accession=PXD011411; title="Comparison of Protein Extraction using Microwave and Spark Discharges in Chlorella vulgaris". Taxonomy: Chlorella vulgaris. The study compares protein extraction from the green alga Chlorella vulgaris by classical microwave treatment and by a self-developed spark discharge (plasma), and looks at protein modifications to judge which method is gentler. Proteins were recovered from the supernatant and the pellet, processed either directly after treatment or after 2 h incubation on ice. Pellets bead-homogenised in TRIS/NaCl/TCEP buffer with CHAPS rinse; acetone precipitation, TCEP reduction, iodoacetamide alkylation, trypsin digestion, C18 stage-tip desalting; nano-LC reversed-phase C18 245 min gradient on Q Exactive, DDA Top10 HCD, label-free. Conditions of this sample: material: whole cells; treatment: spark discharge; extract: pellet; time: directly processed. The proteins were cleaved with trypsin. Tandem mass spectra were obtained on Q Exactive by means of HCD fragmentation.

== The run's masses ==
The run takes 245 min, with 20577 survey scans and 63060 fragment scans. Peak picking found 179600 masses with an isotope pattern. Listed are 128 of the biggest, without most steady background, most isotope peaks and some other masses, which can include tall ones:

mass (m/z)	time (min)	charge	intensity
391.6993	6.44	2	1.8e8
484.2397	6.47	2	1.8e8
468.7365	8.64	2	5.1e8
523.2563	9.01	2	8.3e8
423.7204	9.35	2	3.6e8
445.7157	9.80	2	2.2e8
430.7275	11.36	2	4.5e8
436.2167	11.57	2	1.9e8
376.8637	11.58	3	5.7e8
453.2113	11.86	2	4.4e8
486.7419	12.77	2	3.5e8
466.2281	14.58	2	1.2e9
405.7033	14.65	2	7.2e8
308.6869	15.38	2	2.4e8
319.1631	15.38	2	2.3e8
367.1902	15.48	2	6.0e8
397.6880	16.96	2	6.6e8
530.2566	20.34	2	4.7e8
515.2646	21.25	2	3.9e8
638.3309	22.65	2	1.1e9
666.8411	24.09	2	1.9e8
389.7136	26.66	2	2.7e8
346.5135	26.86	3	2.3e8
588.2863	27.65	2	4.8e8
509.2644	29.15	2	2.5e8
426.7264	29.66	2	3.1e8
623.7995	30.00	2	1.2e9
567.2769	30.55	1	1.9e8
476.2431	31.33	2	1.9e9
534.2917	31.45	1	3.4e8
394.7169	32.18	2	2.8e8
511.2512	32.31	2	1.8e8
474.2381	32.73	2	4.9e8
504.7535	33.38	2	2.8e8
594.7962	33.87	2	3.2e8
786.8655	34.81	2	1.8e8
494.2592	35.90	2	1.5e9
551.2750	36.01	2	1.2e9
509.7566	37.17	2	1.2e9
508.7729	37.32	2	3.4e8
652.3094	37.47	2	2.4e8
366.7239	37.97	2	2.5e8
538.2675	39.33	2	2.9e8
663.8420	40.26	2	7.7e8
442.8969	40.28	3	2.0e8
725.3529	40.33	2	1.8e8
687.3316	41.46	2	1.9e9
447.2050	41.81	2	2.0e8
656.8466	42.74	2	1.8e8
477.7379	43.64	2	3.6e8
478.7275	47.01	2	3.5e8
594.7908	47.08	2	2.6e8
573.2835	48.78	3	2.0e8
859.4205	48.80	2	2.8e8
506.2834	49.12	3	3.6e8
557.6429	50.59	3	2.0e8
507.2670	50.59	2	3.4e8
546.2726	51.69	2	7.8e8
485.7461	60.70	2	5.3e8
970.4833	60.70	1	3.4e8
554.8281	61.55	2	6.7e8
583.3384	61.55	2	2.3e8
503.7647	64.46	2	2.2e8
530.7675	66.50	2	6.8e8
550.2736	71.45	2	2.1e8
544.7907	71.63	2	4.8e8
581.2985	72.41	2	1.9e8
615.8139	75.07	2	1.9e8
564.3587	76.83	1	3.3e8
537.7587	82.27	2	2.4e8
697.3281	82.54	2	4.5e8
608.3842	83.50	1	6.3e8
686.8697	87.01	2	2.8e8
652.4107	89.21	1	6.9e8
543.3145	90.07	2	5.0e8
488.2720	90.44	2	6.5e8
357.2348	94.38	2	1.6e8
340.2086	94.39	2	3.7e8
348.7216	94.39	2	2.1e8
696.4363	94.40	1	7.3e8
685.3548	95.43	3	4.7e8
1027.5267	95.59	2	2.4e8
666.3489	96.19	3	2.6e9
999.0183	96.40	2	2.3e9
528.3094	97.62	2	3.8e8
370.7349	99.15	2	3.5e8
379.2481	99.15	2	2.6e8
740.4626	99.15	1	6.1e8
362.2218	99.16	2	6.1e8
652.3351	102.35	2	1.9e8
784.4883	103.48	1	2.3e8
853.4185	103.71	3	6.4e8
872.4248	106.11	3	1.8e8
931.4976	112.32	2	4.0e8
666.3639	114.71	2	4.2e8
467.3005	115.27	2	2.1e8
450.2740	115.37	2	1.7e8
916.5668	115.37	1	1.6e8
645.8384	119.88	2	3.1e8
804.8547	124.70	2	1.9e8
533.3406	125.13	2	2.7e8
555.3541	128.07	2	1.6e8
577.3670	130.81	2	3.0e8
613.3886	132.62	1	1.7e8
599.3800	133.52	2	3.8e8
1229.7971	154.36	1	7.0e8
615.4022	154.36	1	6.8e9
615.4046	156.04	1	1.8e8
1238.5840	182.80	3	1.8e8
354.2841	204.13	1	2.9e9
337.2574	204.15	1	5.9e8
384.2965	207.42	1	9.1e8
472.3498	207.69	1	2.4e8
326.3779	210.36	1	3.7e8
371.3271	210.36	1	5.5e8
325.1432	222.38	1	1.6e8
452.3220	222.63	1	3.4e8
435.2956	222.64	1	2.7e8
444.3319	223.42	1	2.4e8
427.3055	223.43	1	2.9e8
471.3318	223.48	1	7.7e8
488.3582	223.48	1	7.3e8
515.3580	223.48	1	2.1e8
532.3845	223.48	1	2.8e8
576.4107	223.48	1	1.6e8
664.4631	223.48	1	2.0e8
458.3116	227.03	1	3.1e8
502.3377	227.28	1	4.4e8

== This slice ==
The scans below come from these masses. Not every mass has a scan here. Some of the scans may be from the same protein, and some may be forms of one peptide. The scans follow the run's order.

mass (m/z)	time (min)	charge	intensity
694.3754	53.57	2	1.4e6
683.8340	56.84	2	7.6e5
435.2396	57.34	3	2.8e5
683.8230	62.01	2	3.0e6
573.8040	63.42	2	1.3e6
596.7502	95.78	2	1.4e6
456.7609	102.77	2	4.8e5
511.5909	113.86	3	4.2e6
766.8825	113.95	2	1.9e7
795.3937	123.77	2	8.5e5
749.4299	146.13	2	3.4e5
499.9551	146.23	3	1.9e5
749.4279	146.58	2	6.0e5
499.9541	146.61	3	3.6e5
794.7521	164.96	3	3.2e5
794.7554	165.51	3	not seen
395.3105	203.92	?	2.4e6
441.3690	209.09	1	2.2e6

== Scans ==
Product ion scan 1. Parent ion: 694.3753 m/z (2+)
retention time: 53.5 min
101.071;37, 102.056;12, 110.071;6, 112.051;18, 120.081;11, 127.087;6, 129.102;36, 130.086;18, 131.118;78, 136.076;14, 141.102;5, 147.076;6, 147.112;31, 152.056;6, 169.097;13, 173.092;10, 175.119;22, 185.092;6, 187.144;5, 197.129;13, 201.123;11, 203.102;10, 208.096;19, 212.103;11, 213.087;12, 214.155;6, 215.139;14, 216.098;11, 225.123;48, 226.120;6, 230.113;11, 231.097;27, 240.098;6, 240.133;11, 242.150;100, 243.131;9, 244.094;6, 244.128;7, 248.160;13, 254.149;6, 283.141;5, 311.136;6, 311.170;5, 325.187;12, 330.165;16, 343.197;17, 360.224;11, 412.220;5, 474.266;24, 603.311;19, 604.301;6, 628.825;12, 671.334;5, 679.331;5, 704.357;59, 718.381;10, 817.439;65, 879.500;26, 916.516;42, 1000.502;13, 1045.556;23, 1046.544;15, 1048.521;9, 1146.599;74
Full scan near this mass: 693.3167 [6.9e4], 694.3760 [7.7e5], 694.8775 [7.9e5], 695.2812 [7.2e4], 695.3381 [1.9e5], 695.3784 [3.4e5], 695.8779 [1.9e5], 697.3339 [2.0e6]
Plausible peptides: {"LQTEVLTENNVK": "near certain"}
Protein: Mce/MlaD domain-containing protein (D9Q98_003884, A0A9D4YXV5)
Ion assignments: b2 = 242.15, y10 = 1146.60, y7 = 817.44, y6 = 704.36, b2-NH3 = 225.12, y8 = 916.52, imm. Q = 101.07, y1-H2O = 129.10, y1 = 147.11, internal TE = 231.10, y4 = 474.27, y9 = 1045.56, y5 = 603.31, y1-NH3 = 130.09, b3 = 343.20, internal TEV = 330.17, internal LT = 215.14, internal LT-H2O = 197.13, internal TE-H2O = 213.09, b3-H2O = 325.19, imm. E = 102.06, y11-H2O^2 = 628.83, internal QT = 230.11, internal QT-H2O = 212.10, internal EN-CO = 216.10, y3 = 360.22, internal TE-CO = 203.10, a2 = 214.16, internal EN = 244.09, internal LT-CO = 187.14

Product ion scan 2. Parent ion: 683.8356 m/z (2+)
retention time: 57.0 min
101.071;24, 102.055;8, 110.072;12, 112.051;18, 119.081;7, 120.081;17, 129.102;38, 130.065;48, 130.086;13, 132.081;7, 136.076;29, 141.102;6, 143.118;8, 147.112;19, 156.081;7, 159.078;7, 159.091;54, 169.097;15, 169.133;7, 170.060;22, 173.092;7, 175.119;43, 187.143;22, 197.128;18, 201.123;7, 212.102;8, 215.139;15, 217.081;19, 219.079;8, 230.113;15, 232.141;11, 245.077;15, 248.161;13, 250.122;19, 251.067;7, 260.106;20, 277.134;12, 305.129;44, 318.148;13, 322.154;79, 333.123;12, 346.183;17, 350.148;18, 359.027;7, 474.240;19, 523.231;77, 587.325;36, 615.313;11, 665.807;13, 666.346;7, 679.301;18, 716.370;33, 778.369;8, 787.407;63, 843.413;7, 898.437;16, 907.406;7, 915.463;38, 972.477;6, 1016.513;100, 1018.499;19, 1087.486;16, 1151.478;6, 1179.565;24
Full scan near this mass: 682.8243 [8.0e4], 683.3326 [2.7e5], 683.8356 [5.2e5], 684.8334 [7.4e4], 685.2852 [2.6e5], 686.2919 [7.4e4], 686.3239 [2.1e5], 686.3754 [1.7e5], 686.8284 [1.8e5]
Plausible peptides: {"WYTQAELQNGR with an M+1 precursor": "near certain"}
Protein: Chlorophyll a-b binding protein, chloroplastic (D9Q98_005970, A0A9D4TWM0)
Ion assignments: y9 = 1016.51, a2 = 322.15, y7 = 787.41, imm. W = 159.09, y1 = 175.12, y8 = 915.46, y5 = 587.33, y6 = 716.37, imm. Y = 136.08, y10 = 1179.57, imm. Q = 101.07, y4 = 474.24, b2 = 350.15, y3 = 346.18, y8-NH3 = 898.44, internal TQ = 230.11, y2 = 232.14, imm. E = 102.06, internal TQ-H2O = 212.10

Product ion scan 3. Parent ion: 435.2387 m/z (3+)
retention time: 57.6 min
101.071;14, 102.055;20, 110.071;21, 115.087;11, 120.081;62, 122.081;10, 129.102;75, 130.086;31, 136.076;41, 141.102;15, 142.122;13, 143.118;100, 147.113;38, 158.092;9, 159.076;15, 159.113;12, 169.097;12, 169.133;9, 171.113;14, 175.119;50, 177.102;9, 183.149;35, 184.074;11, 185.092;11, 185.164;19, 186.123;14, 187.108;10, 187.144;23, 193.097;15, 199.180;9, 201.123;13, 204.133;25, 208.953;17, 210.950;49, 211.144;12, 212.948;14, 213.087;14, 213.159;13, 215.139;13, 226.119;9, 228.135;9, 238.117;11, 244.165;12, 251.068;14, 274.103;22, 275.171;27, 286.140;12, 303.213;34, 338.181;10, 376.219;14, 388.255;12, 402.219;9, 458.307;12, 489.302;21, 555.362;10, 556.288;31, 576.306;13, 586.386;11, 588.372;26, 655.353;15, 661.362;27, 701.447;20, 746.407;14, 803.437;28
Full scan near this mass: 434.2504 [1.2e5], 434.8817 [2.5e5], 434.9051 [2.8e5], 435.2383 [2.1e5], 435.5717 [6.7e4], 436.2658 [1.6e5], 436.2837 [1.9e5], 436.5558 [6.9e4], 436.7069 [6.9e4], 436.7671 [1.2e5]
Plausible peptides: {"ITGDLGGLTGDKR with an M+1 precursor": "near certain"}
Protein: Mce/MlaD domain-containing protein (D9Q98_003884, A0A9D4YXV5)
Ion assignments: y1 = 175.12, y2 = 303.21, b12-NH3^2 = 556.29, y8 = 803.44, a2 = 187.14, y7 = 746.41, b2 = 215.14, y5 = 576.31, a3 = 244.17, y1-NH3 = 158.09, y8^2 = 402.22

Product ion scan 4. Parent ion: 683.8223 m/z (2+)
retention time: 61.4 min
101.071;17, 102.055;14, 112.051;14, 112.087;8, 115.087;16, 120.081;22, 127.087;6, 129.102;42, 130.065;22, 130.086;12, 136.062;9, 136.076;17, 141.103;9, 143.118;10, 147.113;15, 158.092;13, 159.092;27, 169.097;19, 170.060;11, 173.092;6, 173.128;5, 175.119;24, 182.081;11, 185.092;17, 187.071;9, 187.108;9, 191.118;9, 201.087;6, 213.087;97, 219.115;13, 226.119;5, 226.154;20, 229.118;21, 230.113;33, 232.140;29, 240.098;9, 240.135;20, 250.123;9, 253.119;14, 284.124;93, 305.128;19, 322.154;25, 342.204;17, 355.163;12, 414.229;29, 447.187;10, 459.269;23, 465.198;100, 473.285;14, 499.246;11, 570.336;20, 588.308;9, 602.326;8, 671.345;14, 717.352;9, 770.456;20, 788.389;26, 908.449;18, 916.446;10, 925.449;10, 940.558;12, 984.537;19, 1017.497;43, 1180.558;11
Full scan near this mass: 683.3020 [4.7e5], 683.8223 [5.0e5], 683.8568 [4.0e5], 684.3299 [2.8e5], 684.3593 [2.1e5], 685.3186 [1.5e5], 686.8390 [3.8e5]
Plausible peptides: {"WYTQAELQN(deam)GR": "very likely"}
Protein: Chlorophyll a-b binding protein, chloroplastic (D9Q98_005970, A0A9D4TWM0)
Ion assignments: y9 = 1017.50, y2 = 232.14, imm. W = 159.09, y7 = 788.39, a2 = 322.15, y1 = 175.12, imm. Q = 101.07, imm. Y = 136.08, imm. E = 102.06, y1-NH3 = 158.09, y10 = 1180.56, y8 = 916.45, y6 = 717.35, y5 = 588.31, imm. R-NH3 = 112.09

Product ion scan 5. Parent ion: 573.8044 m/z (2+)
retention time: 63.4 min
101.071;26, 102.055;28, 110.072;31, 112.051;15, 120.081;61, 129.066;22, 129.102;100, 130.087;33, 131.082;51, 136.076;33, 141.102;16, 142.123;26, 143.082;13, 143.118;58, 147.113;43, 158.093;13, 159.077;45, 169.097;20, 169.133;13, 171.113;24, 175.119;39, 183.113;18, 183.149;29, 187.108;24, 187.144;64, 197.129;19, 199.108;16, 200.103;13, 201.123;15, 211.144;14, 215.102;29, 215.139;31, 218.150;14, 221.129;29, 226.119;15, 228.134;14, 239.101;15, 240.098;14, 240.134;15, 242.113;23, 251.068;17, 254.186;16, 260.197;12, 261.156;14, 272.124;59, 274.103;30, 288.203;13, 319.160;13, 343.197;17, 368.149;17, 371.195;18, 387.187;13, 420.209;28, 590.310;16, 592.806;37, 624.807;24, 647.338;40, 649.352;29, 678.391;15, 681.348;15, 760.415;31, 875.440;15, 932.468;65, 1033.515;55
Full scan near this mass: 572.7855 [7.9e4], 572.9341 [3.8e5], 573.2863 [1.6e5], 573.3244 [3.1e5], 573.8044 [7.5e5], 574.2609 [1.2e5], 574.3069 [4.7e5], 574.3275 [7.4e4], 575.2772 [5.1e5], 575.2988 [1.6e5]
Plausible peptides: {"ITGDLGGLTGDK": "near certain"}
Protein: Mce/MlaD domain-containing protein (D9Q98_003884, A0A9D4YXV5)
Ion assignments: y1-H2O = 129.10, y10 = 932.47, a2 = 187.14, y11 = 1033.52, y1 = 147.11, y7 = 647.34, y1-NH3 = 130.09, b2 = 215.14, y8 = 760.42, internal TGD = 274.10, y4 = 420.21, b2-H2O = 197.13, y6 = 590.31, y9 = 875.44, internal LGG = 228.13, y3 = 319.16, b4 = 387.19

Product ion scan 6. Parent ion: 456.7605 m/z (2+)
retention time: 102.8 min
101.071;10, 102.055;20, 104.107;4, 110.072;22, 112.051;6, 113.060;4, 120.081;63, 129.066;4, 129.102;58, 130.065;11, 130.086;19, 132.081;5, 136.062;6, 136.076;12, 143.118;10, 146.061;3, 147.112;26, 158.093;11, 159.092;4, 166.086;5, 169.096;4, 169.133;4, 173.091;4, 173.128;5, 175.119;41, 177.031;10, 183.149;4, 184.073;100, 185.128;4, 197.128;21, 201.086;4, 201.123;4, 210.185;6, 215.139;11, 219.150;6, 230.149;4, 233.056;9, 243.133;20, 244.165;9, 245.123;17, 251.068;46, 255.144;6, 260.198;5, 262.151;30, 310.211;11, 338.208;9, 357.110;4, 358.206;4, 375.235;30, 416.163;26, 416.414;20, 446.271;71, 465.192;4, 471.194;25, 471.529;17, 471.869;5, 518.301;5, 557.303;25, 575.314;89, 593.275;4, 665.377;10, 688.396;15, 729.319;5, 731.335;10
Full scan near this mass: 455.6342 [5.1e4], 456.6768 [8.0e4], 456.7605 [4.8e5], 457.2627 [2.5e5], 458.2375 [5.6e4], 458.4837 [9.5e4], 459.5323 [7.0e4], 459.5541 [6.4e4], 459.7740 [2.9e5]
Plausible peptides: {"(pyro)-QLIEALSR": "near certain"}
Protein: Mce/MlaD domain-containing protein (D9Q98_003884, A0A9D4YXV5)
Ion assignments: y5 = 575.31, y4 = 446.27, y1 = 175.12, y2 = 262.15, y3 = 375.24, y5-H2O = 557.30, a2 = 197.13, imm. E = 102.06, y2-NH3 = 245.12, y6 = 688.40, y1-NH3 = 158.09, a3 = 310.21, imm. Q = 101.07, b3 = 338.21, y3-NH3 = 358.21

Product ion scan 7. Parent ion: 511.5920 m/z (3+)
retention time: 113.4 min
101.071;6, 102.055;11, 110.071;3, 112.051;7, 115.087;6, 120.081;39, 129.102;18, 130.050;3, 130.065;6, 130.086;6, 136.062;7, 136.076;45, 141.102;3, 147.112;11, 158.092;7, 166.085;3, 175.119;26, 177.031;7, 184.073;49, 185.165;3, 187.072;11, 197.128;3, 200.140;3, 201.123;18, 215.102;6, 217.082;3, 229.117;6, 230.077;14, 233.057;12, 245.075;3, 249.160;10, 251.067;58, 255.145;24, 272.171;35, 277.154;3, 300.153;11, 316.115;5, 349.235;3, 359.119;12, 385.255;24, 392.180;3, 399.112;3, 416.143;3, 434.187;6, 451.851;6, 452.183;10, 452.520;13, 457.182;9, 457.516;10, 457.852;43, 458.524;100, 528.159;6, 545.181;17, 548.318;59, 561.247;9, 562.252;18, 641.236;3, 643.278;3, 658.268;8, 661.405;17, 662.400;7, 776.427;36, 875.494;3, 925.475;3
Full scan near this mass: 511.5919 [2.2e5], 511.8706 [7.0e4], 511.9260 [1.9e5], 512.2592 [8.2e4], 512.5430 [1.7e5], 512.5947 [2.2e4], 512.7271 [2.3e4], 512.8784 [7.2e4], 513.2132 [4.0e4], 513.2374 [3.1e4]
Plausible peptides: {"NDEGEIVDLYIPR": "near certain"}
Protein: 40S ribosomal protein S21 (D9Q98_010097, A0A9D4TMP8)
Ion assignments: y4 = 548.32, imm. Y = 136.08, y6 = 776.43, y2 = 272.17, y1 = 175.12, y3 = 385.26, y2-NH3 = 255.15, y5 = 661.41, b5 = 545.18, b2 = 230.08, b3 = 359.12, imm. E = 102.06, internal GEI = 300.15, b6 = 658.27, y1-NH3 = 158.09, b5-NH3 = 528.16, internal EGE = 316.12, internal DLY = 392.18, b4 = 416.14, b6-NH3 = 641.24, y7 = 875.49, b4-NH3 = 399.11

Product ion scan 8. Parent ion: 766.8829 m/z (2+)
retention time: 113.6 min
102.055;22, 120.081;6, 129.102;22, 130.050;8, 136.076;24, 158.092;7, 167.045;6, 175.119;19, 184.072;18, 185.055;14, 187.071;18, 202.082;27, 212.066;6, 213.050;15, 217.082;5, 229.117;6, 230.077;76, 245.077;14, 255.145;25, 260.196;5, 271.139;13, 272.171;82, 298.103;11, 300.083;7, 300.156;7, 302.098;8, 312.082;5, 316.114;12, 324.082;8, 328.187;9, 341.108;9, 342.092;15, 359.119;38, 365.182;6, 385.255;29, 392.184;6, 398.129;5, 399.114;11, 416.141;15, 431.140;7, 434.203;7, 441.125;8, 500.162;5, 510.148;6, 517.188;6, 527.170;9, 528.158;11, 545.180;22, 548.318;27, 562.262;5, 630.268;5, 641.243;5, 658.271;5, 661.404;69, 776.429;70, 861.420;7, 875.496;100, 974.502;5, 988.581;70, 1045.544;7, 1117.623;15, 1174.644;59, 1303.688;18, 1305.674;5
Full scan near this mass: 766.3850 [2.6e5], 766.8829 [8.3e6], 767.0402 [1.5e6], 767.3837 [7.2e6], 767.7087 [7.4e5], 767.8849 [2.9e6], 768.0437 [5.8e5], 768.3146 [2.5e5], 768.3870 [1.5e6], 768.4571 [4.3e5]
Same neutral mass as scan 7, in a different charge state and at about the same time. Recurring here: that scan's b6, y1, y2, y3, y4, y5, y6 and y7.
Plausible peptides: {"NDEGEIVDLYIPR": "near certain"}
Protein: 40S ribosomal protein S21 (D9Q98_010097, A0A9D4TMP8)
Ion assignments: y7 = 875.50, y2 = 272.17, b2 = 230.08, y6 = 776.43, y8 = 988.58, y5 = 661.40, y10 = 1174.64, b3 = 359.12, y3 = 385.26, y4 = 548.32, a2 = 202.08, y2-NH3 = 255.15, imm. Y = 136.08, b5 = 545.18, imm. E = 102.06, y1 = 175.12, internal EG = 187.07, y11 = 1303.69, b2-NH3 = 213.05, b4 = 416.14, y9 = 1117.62, b3-NH3 = 342.09, internal DE = 245.08, internal EGE = 316.11, b5-NH3 = 528.16, internal EGE-H2O = 298.10, b4-NH3 = 399.11, internal IVD = 328.19, b5-H2O = 527.17, b3-H2O = 341.11, internal DEG = 302.10, internal GEI = 300.16, y1-NH3 = 158.09, internal DEGE = 431.14, internal DLY = 392.18, b2-H2O = 212.07, a5 = 517.19, internal DL = 229.12, b6-NH3 = 641.24, internal DE-CO = 217.08, b6 = 658.27, b4-H2O = 398.13, a6 = 630.27

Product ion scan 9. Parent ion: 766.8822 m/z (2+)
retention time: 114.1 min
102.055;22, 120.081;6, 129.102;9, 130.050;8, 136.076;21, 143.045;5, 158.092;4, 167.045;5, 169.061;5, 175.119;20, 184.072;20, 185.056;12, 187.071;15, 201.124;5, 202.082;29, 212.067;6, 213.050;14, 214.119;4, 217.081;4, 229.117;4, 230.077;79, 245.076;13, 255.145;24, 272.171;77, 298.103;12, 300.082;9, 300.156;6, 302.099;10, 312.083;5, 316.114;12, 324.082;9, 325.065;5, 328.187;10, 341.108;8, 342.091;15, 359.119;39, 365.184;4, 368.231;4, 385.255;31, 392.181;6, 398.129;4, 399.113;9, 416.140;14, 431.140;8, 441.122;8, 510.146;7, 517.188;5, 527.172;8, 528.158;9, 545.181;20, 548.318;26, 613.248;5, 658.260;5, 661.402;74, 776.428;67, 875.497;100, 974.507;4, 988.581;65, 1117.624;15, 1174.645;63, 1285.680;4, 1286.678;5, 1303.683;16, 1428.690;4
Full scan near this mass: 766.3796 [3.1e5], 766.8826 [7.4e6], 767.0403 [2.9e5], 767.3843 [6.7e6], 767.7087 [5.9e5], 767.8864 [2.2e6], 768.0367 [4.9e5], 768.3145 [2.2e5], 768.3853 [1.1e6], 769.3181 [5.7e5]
The same precursor as scan 8. Shared peaks include scan 8's y4, y5, y6, y7, y8, y9, y10 and y11.
Plausible peptides: {"NDEGEIVDLYIPR": "near certain"}
Protein: 40S ribosomal protein S21 (D9Q98_010097, A0A9D4TMP8)
Ion assignments: y7 = 875.50, b2 = 230.08, y2 = 272.17, y5 = 661.40, y6 = 776.43, y8 = 988.58, y10 = 1174.65, b3 = 359.12, y3 = 385.26, a2 = 202.08, y4 = 548.32, y2-NH3 = 255.15, imm. E = 102.06, imm. Y = 136.08, y1 = 175.12, b5 = 545.18, y11 = 1303.68, y9 = 1117.62, internal EG = 187.07, b3-NH3 = 342.09, b4 = 416.14, b2-NH3 = 213.05, internal DE = 245.08, internal EGE = 316.11, internal EGE-H2O = 298.10, internal DEG = 302.10, internal IVD = 328.19, b5-NH3 = 528.16, b4-NH3 = 399.11, b3-H2O = 341.11, b5-H2O = 527.17, internal DEGE = 431.14, internal DLY = 392.18, internal GEI = 300.16, b2-H2O = 212.07, a5 = 517.19, internal EG-H2O = 169.06, b6 = 658.26, y11-H2O M+1 = 1286.68, internal DL-CO = 201.12, b4-H2O = 398.13, internal DL = 229.12, y11-H2O = 1285.68, internal DE-CO = 217.08, y1-NH3 = 158.09, y3-NH3 = 368.23

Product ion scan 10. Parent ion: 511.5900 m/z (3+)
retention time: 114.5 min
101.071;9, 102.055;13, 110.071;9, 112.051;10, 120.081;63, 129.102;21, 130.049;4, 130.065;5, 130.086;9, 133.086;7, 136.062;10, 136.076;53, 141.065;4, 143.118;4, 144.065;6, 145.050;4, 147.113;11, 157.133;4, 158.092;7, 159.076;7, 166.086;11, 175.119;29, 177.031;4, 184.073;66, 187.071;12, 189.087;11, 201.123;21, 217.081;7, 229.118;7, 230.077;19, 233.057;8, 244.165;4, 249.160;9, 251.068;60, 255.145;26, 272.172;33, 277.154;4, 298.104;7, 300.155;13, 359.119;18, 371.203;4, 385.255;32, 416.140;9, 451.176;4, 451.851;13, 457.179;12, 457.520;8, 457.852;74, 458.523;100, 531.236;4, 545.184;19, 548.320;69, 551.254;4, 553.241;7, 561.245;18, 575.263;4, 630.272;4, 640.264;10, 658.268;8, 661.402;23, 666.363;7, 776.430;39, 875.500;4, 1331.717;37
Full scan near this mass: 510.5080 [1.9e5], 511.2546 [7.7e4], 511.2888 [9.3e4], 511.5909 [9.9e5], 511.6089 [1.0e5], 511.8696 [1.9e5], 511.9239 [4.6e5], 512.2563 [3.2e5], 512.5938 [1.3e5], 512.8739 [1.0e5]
The same neutral mass as scan 9, in a different charge state and at about the same time. Shared peaks include scan 9's b6, y1, y2, y3, y4, y5, y6 and y7.
Plausible peptides: {"NDEGEIVDLYIPR": "near certain"}
Protein: 40S ribosomal protein S21 (D9Q98_010097, A0A9D4TMP8)
Ion assignments: y4 = 548.32, imm. Y = 136.08, y6 = 776.43, y2 = 272.17, y3 = 385.26, y1 = 175.12, y2-NH3 = 255.15, y5 = 661.40, b5 = 545.18, b2 = 230.08, b3 = 359.12, imm. E = 102.06, internal GEI = 300.16, b6-H2O = 640.26, b4 = 416.14, b6 = 658.27, y1-NH3 = 158.09, a6 = 630.27, y7 = 875.50

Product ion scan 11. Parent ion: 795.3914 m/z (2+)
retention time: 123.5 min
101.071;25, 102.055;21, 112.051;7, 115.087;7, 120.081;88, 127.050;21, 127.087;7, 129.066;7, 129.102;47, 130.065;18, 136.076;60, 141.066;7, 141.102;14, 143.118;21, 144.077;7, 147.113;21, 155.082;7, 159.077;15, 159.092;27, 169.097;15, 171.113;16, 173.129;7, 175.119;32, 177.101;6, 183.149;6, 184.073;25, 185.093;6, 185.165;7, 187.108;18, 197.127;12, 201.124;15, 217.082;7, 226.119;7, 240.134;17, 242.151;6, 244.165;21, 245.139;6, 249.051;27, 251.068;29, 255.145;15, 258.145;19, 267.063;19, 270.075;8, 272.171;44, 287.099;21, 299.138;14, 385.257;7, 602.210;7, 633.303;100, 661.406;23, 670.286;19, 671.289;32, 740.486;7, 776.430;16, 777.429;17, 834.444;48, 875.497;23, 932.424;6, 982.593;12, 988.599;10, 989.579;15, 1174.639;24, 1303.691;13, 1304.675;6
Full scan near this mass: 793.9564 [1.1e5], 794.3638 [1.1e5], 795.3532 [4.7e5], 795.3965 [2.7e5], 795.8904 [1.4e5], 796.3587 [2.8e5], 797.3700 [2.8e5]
Compared with scan 7, this peptide measures about 57.01 Da heavier. Shared peaks include scan 7's y1, y2, y3, y5, y6 and y7. Moved by the same mass: scan 7's b5 to 602.21.
Plausible peptides: {"(cam)-NDEGEIVDLYIPR": "likely", "ND(cam)EGEIVDLYIPR": "long shot"}
Same sequence; the site is what is uncertain.
Protein: 40S ribosomal protein S21 (D9Q98_010097, A0A9D4TMP8), if the peptide is right
Ion assignments (best match): imm. Y = 136.08, y2 = 272.17, y1 = 175.12, y10 = 1174.64, y5 = 661.41, y7 = 875.50, b2 = 287.10, imm. E = 102.06, y6 M+1 = 777.43, y6 = 776.43, y2-NH3 = 255.15, y11 = 1303.69, b2-NH3 = 270.08, a1 = 144.08, y3 = 385.26, b5 = 602.21

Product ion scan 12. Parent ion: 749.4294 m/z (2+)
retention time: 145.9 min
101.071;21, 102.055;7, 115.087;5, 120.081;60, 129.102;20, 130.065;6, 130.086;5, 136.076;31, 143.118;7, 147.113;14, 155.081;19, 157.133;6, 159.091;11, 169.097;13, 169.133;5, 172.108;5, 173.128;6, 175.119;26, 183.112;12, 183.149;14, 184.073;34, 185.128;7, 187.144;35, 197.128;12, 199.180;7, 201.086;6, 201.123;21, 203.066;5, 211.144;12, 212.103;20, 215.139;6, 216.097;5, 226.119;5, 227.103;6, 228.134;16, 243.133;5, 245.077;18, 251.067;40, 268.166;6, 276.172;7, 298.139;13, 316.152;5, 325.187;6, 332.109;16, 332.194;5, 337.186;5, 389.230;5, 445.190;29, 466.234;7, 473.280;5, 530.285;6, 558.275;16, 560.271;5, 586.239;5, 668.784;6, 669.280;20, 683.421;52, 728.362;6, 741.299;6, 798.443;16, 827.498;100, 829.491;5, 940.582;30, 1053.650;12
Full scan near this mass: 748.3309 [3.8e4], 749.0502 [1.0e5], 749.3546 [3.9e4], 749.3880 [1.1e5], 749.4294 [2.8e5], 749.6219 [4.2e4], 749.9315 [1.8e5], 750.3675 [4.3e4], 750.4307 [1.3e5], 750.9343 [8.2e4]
Plausible peptides: {"LSDEILPLLSELR": "near certain"}
Protein: Mce/MlaD domain-containing protein (D9Q98_003884, A0A9D4YXV5)
Ion assignments: y7 = 827.50, y8 = 940.58, b4 = 445.19, y1 = 175.12, b2 = 201.12, internal SDE = 332.11, b5 = 558.28, b3-H2O = 298.14, b2-H2O = 183.11, imm. E = 102.06, a2 = 173.13, a5 = 530.29, b3 = 316.15

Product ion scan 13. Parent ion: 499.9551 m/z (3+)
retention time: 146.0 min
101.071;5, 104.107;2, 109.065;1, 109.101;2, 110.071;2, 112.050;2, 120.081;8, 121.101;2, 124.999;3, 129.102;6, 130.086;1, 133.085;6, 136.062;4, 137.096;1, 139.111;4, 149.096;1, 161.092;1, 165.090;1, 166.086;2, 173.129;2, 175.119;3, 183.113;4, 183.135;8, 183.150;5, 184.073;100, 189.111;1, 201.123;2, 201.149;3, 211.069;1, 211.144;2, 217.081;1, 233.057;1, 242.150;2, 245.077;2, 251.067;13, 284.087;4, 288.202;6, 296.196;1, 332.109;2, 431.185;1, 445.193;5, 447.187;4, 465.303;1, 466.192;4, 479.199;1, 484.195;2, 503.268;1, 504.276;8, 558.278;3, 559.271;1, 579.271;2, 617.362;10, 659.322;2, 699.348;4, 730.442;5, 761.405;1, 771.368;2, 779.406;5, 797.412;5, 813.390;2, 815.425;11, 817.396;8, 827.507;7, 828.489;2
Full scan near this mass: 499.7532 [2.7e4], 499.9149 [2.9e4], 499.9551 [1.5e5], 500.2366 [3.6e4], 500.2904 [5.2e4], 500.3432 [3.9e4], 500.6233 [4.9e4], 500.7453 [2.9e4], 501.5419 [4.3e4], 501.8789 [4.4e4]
Same neutral mass as scan 12, at another charge and at about the same time. Shared peaks include scan 12's b2, b4, b5, y1 and y7.
Plausible peptides: {"LSDEILPLLSELR": "near certain"}
Protein: Mce/MlaD domain-containing protein (D9Q98_003884, A0A9D4YXV5)
Ion assignments: y5 = 617.36, y4 = 504.28, y7 = 827.51, y2 = 288.20, b4 = 445.19, y6 = 730.44, b2-H2O = 183.11, y1 = 175.12, b5 = 558.28, b2 = 201.12, a2 = 173.13

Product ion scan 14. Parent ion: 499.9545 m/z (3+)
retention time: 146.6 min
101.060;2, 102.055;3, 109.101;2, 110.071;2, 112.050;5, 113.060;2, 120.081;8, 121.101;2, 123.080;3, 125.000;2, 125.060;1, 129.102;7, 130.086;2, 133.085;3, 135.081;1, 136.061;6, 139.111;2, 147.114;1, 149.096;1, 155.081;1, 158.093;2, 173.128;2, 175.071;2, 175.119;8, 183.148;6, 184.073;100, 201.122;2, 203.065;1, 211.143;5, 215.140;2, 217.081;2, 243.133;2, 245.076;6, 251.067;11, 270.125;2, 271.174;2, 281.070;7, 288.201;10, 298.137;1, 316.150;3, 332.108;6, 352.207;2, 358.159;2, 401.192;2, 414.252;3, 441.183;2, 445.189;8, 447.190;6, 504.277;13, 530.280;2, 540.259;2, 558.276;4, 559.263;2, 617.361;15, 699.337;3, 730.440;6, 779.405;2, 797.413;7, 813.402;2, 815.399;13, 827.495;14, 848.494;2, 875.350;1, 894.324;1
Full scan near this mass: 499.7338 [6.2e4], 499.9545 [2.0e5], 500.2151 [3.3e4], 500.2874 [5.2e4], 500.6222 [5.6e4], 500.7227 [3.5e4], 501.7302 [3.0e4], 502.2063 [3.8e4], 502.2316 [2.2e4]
Same precursor as scan 13. Shared peaks include that scan's b4, b5, y1, y2, y4, y5, y6 and y7.
Plausible peptides: {"LSDEILPLLSELR": "near certain"}
Protein: Mce/MlaD domain-containing protein (D9Q98_003884, A0A9D4YXV5)
Ion assignments: y5 = 617.36, y7 = 827.50, y4 = 504.28, y2 = 288.20, y1 = 175.12, b4 = 445.19, internal SDE = 332.11, y6 = 730.44, b5 = 558.28, y7^2 = 414.25, b3 = 316.15, imm. E = 102.06, b5-H2O = 540.26, a5 = 530.28, y2-NH3 = 271.17, internal DEI = 358.16, y1-NH3 = 158.09, a2 = 173.13, b2 = 201.12, b3-H2O = 298.14

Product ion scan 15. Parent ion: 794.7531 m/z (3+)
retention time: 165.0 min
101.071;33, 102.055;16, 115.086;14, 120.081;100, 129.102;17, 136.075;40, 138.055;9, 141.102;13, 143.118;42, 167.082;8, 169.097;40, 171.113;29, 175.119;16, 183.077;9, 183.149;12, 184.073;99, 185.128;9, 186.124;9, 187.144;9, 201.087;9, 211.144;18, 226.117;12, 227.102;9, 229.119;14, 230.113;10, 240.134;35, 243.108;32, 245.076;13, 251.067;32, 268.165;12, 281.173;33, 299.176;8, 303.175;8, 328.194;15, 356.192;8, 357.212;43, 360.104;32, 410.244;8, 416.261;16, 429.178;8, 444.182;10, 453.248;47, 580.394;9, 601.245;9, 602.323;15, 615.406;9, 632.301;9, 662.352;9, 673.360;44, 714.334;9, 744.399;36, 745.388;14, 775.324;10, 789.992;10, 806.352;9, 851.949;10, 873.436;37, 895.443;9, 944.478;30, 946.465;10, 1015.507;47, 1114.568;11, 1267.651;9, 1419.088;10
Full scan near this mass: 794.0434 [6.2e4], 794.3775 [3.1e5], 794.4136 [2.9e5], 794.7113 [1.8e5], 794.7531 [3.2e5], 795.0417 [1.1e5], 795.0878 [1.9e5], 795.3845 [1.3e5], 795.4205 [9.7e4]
Plausible peptides: {"AGNLVGNVEALTQVAAEAAADIQR with an M+1 precursor": "near certain"}
Protein: Mce/MlaD domain-containing protein (D9Q98_003884, A0A9D4YXV5)
Ion assignments: y10 = 1015.51, y6 = 673.36, y8 = 873.44, y7 = 744.40, a2 = 101.07, b3 = 243.11, y9 = 944.48, y3 = 416.26, imm. E = 102.06, y1 = 175.12, a4 = 328.19, y5 = 602.32, y11 = 1114.57, b13 = 1267.65, y2 = 303.18, b4 = 356.19

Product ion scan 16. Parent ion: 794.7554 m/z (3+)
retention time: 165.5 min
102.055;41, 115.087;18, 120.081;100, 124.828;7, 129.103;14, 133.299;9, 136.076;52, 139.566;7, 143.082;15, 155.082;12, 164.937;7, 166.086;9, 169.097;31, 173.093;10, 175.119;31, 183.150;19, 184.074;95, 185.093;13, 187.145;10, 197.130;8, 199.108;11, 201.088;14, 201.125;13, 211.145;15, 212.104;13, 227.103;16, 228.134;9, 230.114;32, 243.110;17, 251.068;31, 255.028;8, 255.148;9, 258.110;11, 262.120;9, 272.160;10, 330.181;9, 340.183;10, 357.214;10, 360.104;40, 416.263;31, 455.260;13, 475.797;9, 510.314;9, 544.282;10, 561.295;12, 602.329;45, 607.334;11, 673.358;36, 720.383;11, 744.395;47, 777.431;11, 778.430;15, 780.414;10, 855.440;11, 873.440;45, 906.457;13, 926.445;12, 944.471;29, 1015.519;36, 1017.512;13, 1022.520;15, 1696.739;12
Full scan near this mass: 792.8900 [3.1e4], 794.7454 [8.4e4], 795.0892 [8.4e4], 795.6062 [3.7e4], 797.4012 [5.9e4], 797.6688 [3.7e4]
Plausible peptides: {"AGNLVGNVEALTQVAAEAAADIQR with an M+1 precursor": "very likely", "AGNLVGN(deam)VEALTQVAAEAAADIQR": "long shot"}
The 1 Da shift has two readings: isotope or deamidation.
Protein: Mce/MlaD domain-containing protein (D9Q98_003884, A0A9D4YXV5)
Ion assignments (best match): y7 = 744.40, y8 = 873.44, y5 = 602.33, imm. E = 102.06, y6 = 673.36, y10 = 1015.52, y1 = 175.12, y3 = 416.26, y9 = 944.47, b3 = 243.11, b5 = 455.26, y8-H2O = 855.44, internal AAD = 258.11, y14-NH3^2 = 720.38

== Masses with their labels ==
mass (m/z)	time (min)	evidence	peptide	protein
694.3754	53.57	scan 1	LQTEVLTENNVK	Mce/MlaD domain-containing protein (A0A9D4YXV5)
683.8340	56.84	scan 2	WYTQAELQNGR with an M+1 precursor	Chlorophyll a-b binding protein, chloroplastic (A0A9D4TWM0)
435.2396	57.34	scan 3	ITGDLGGLTGDKR with an M+1 precursor	Mce/MlaD domain-containing protein (A0A9D4YXV5)
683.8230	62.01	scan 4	WYTQAELQN(deam)GR	Chlorophyll a-b binding protein, chloroplastic (A0A9D4TWM0)
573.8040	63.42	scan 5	ITGDLGGLTGDK	Mce/MlaD domain-containing protein (A0A9D4YXV5)
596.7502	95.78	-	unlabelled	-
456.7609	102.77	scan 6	(pyro)-QLIEALSR	Mce/MlaD domain-containing protein (A0A9D4YXV5)
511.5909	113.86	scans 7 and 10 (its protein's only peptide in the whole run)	NDEGEIVDLYIPR	40S ribosomal protein S21 (A0A9D4TMP8) (rests on one peptide)
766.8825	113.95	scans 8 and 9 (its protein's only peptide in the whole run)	NDEGEIVDLYIPR	40S ribosomal protein S21 (A0A9D4TMP8) (rests on one peptide)
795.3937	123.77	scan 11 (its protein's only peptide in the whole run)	(cam)-NDEGEIVDLYIPR (uncertain)	40S ribosomal protein S21 (A0A9D4TMP8), if the peptide is right (rests on one peptide)
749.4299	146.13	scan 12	LSDEILPLLSELR	Mce/MlaD domain-containing protein (A0A9D4YXV5)
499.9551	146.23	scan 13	LSDEILPLLSELR	Mce/MlaD domain-containing protein (A0A9D4YXV5)
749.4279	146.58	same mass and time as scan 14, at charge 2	LSDEILPLLSELR	Mce/MlaD domain-containing protein (A0A9D4YXV5)
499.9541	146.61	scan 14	LSDEILPLLSELR	Mce/MlaD domain-containing protein (A0A9D4YXV5)
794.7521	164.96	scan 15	AGNLVGNVEALTQVAAEAAADIQR with an M+1 precursor	Mce/MlaD domain-containing protein (A0A9D4YXV5)
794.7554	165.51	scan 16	AGNLVGNVEALTQVAAEAAADIQR with an M+1 precursor	Mce/MlaD domain-containing protein (A0A9D4YXV5)
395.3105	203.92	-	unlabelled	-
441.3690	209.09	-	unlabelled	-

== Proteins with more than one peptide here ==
- Scans 1, 3, 5, 6, 12, 13, 14, 15 and 16: 6 peptides of Mce/MlaD domain-containing protein (D9Q98_003884, A0A9D4YXV5). These scans cover residues 266-314, 333-345 and 352-359 of its 363 residues.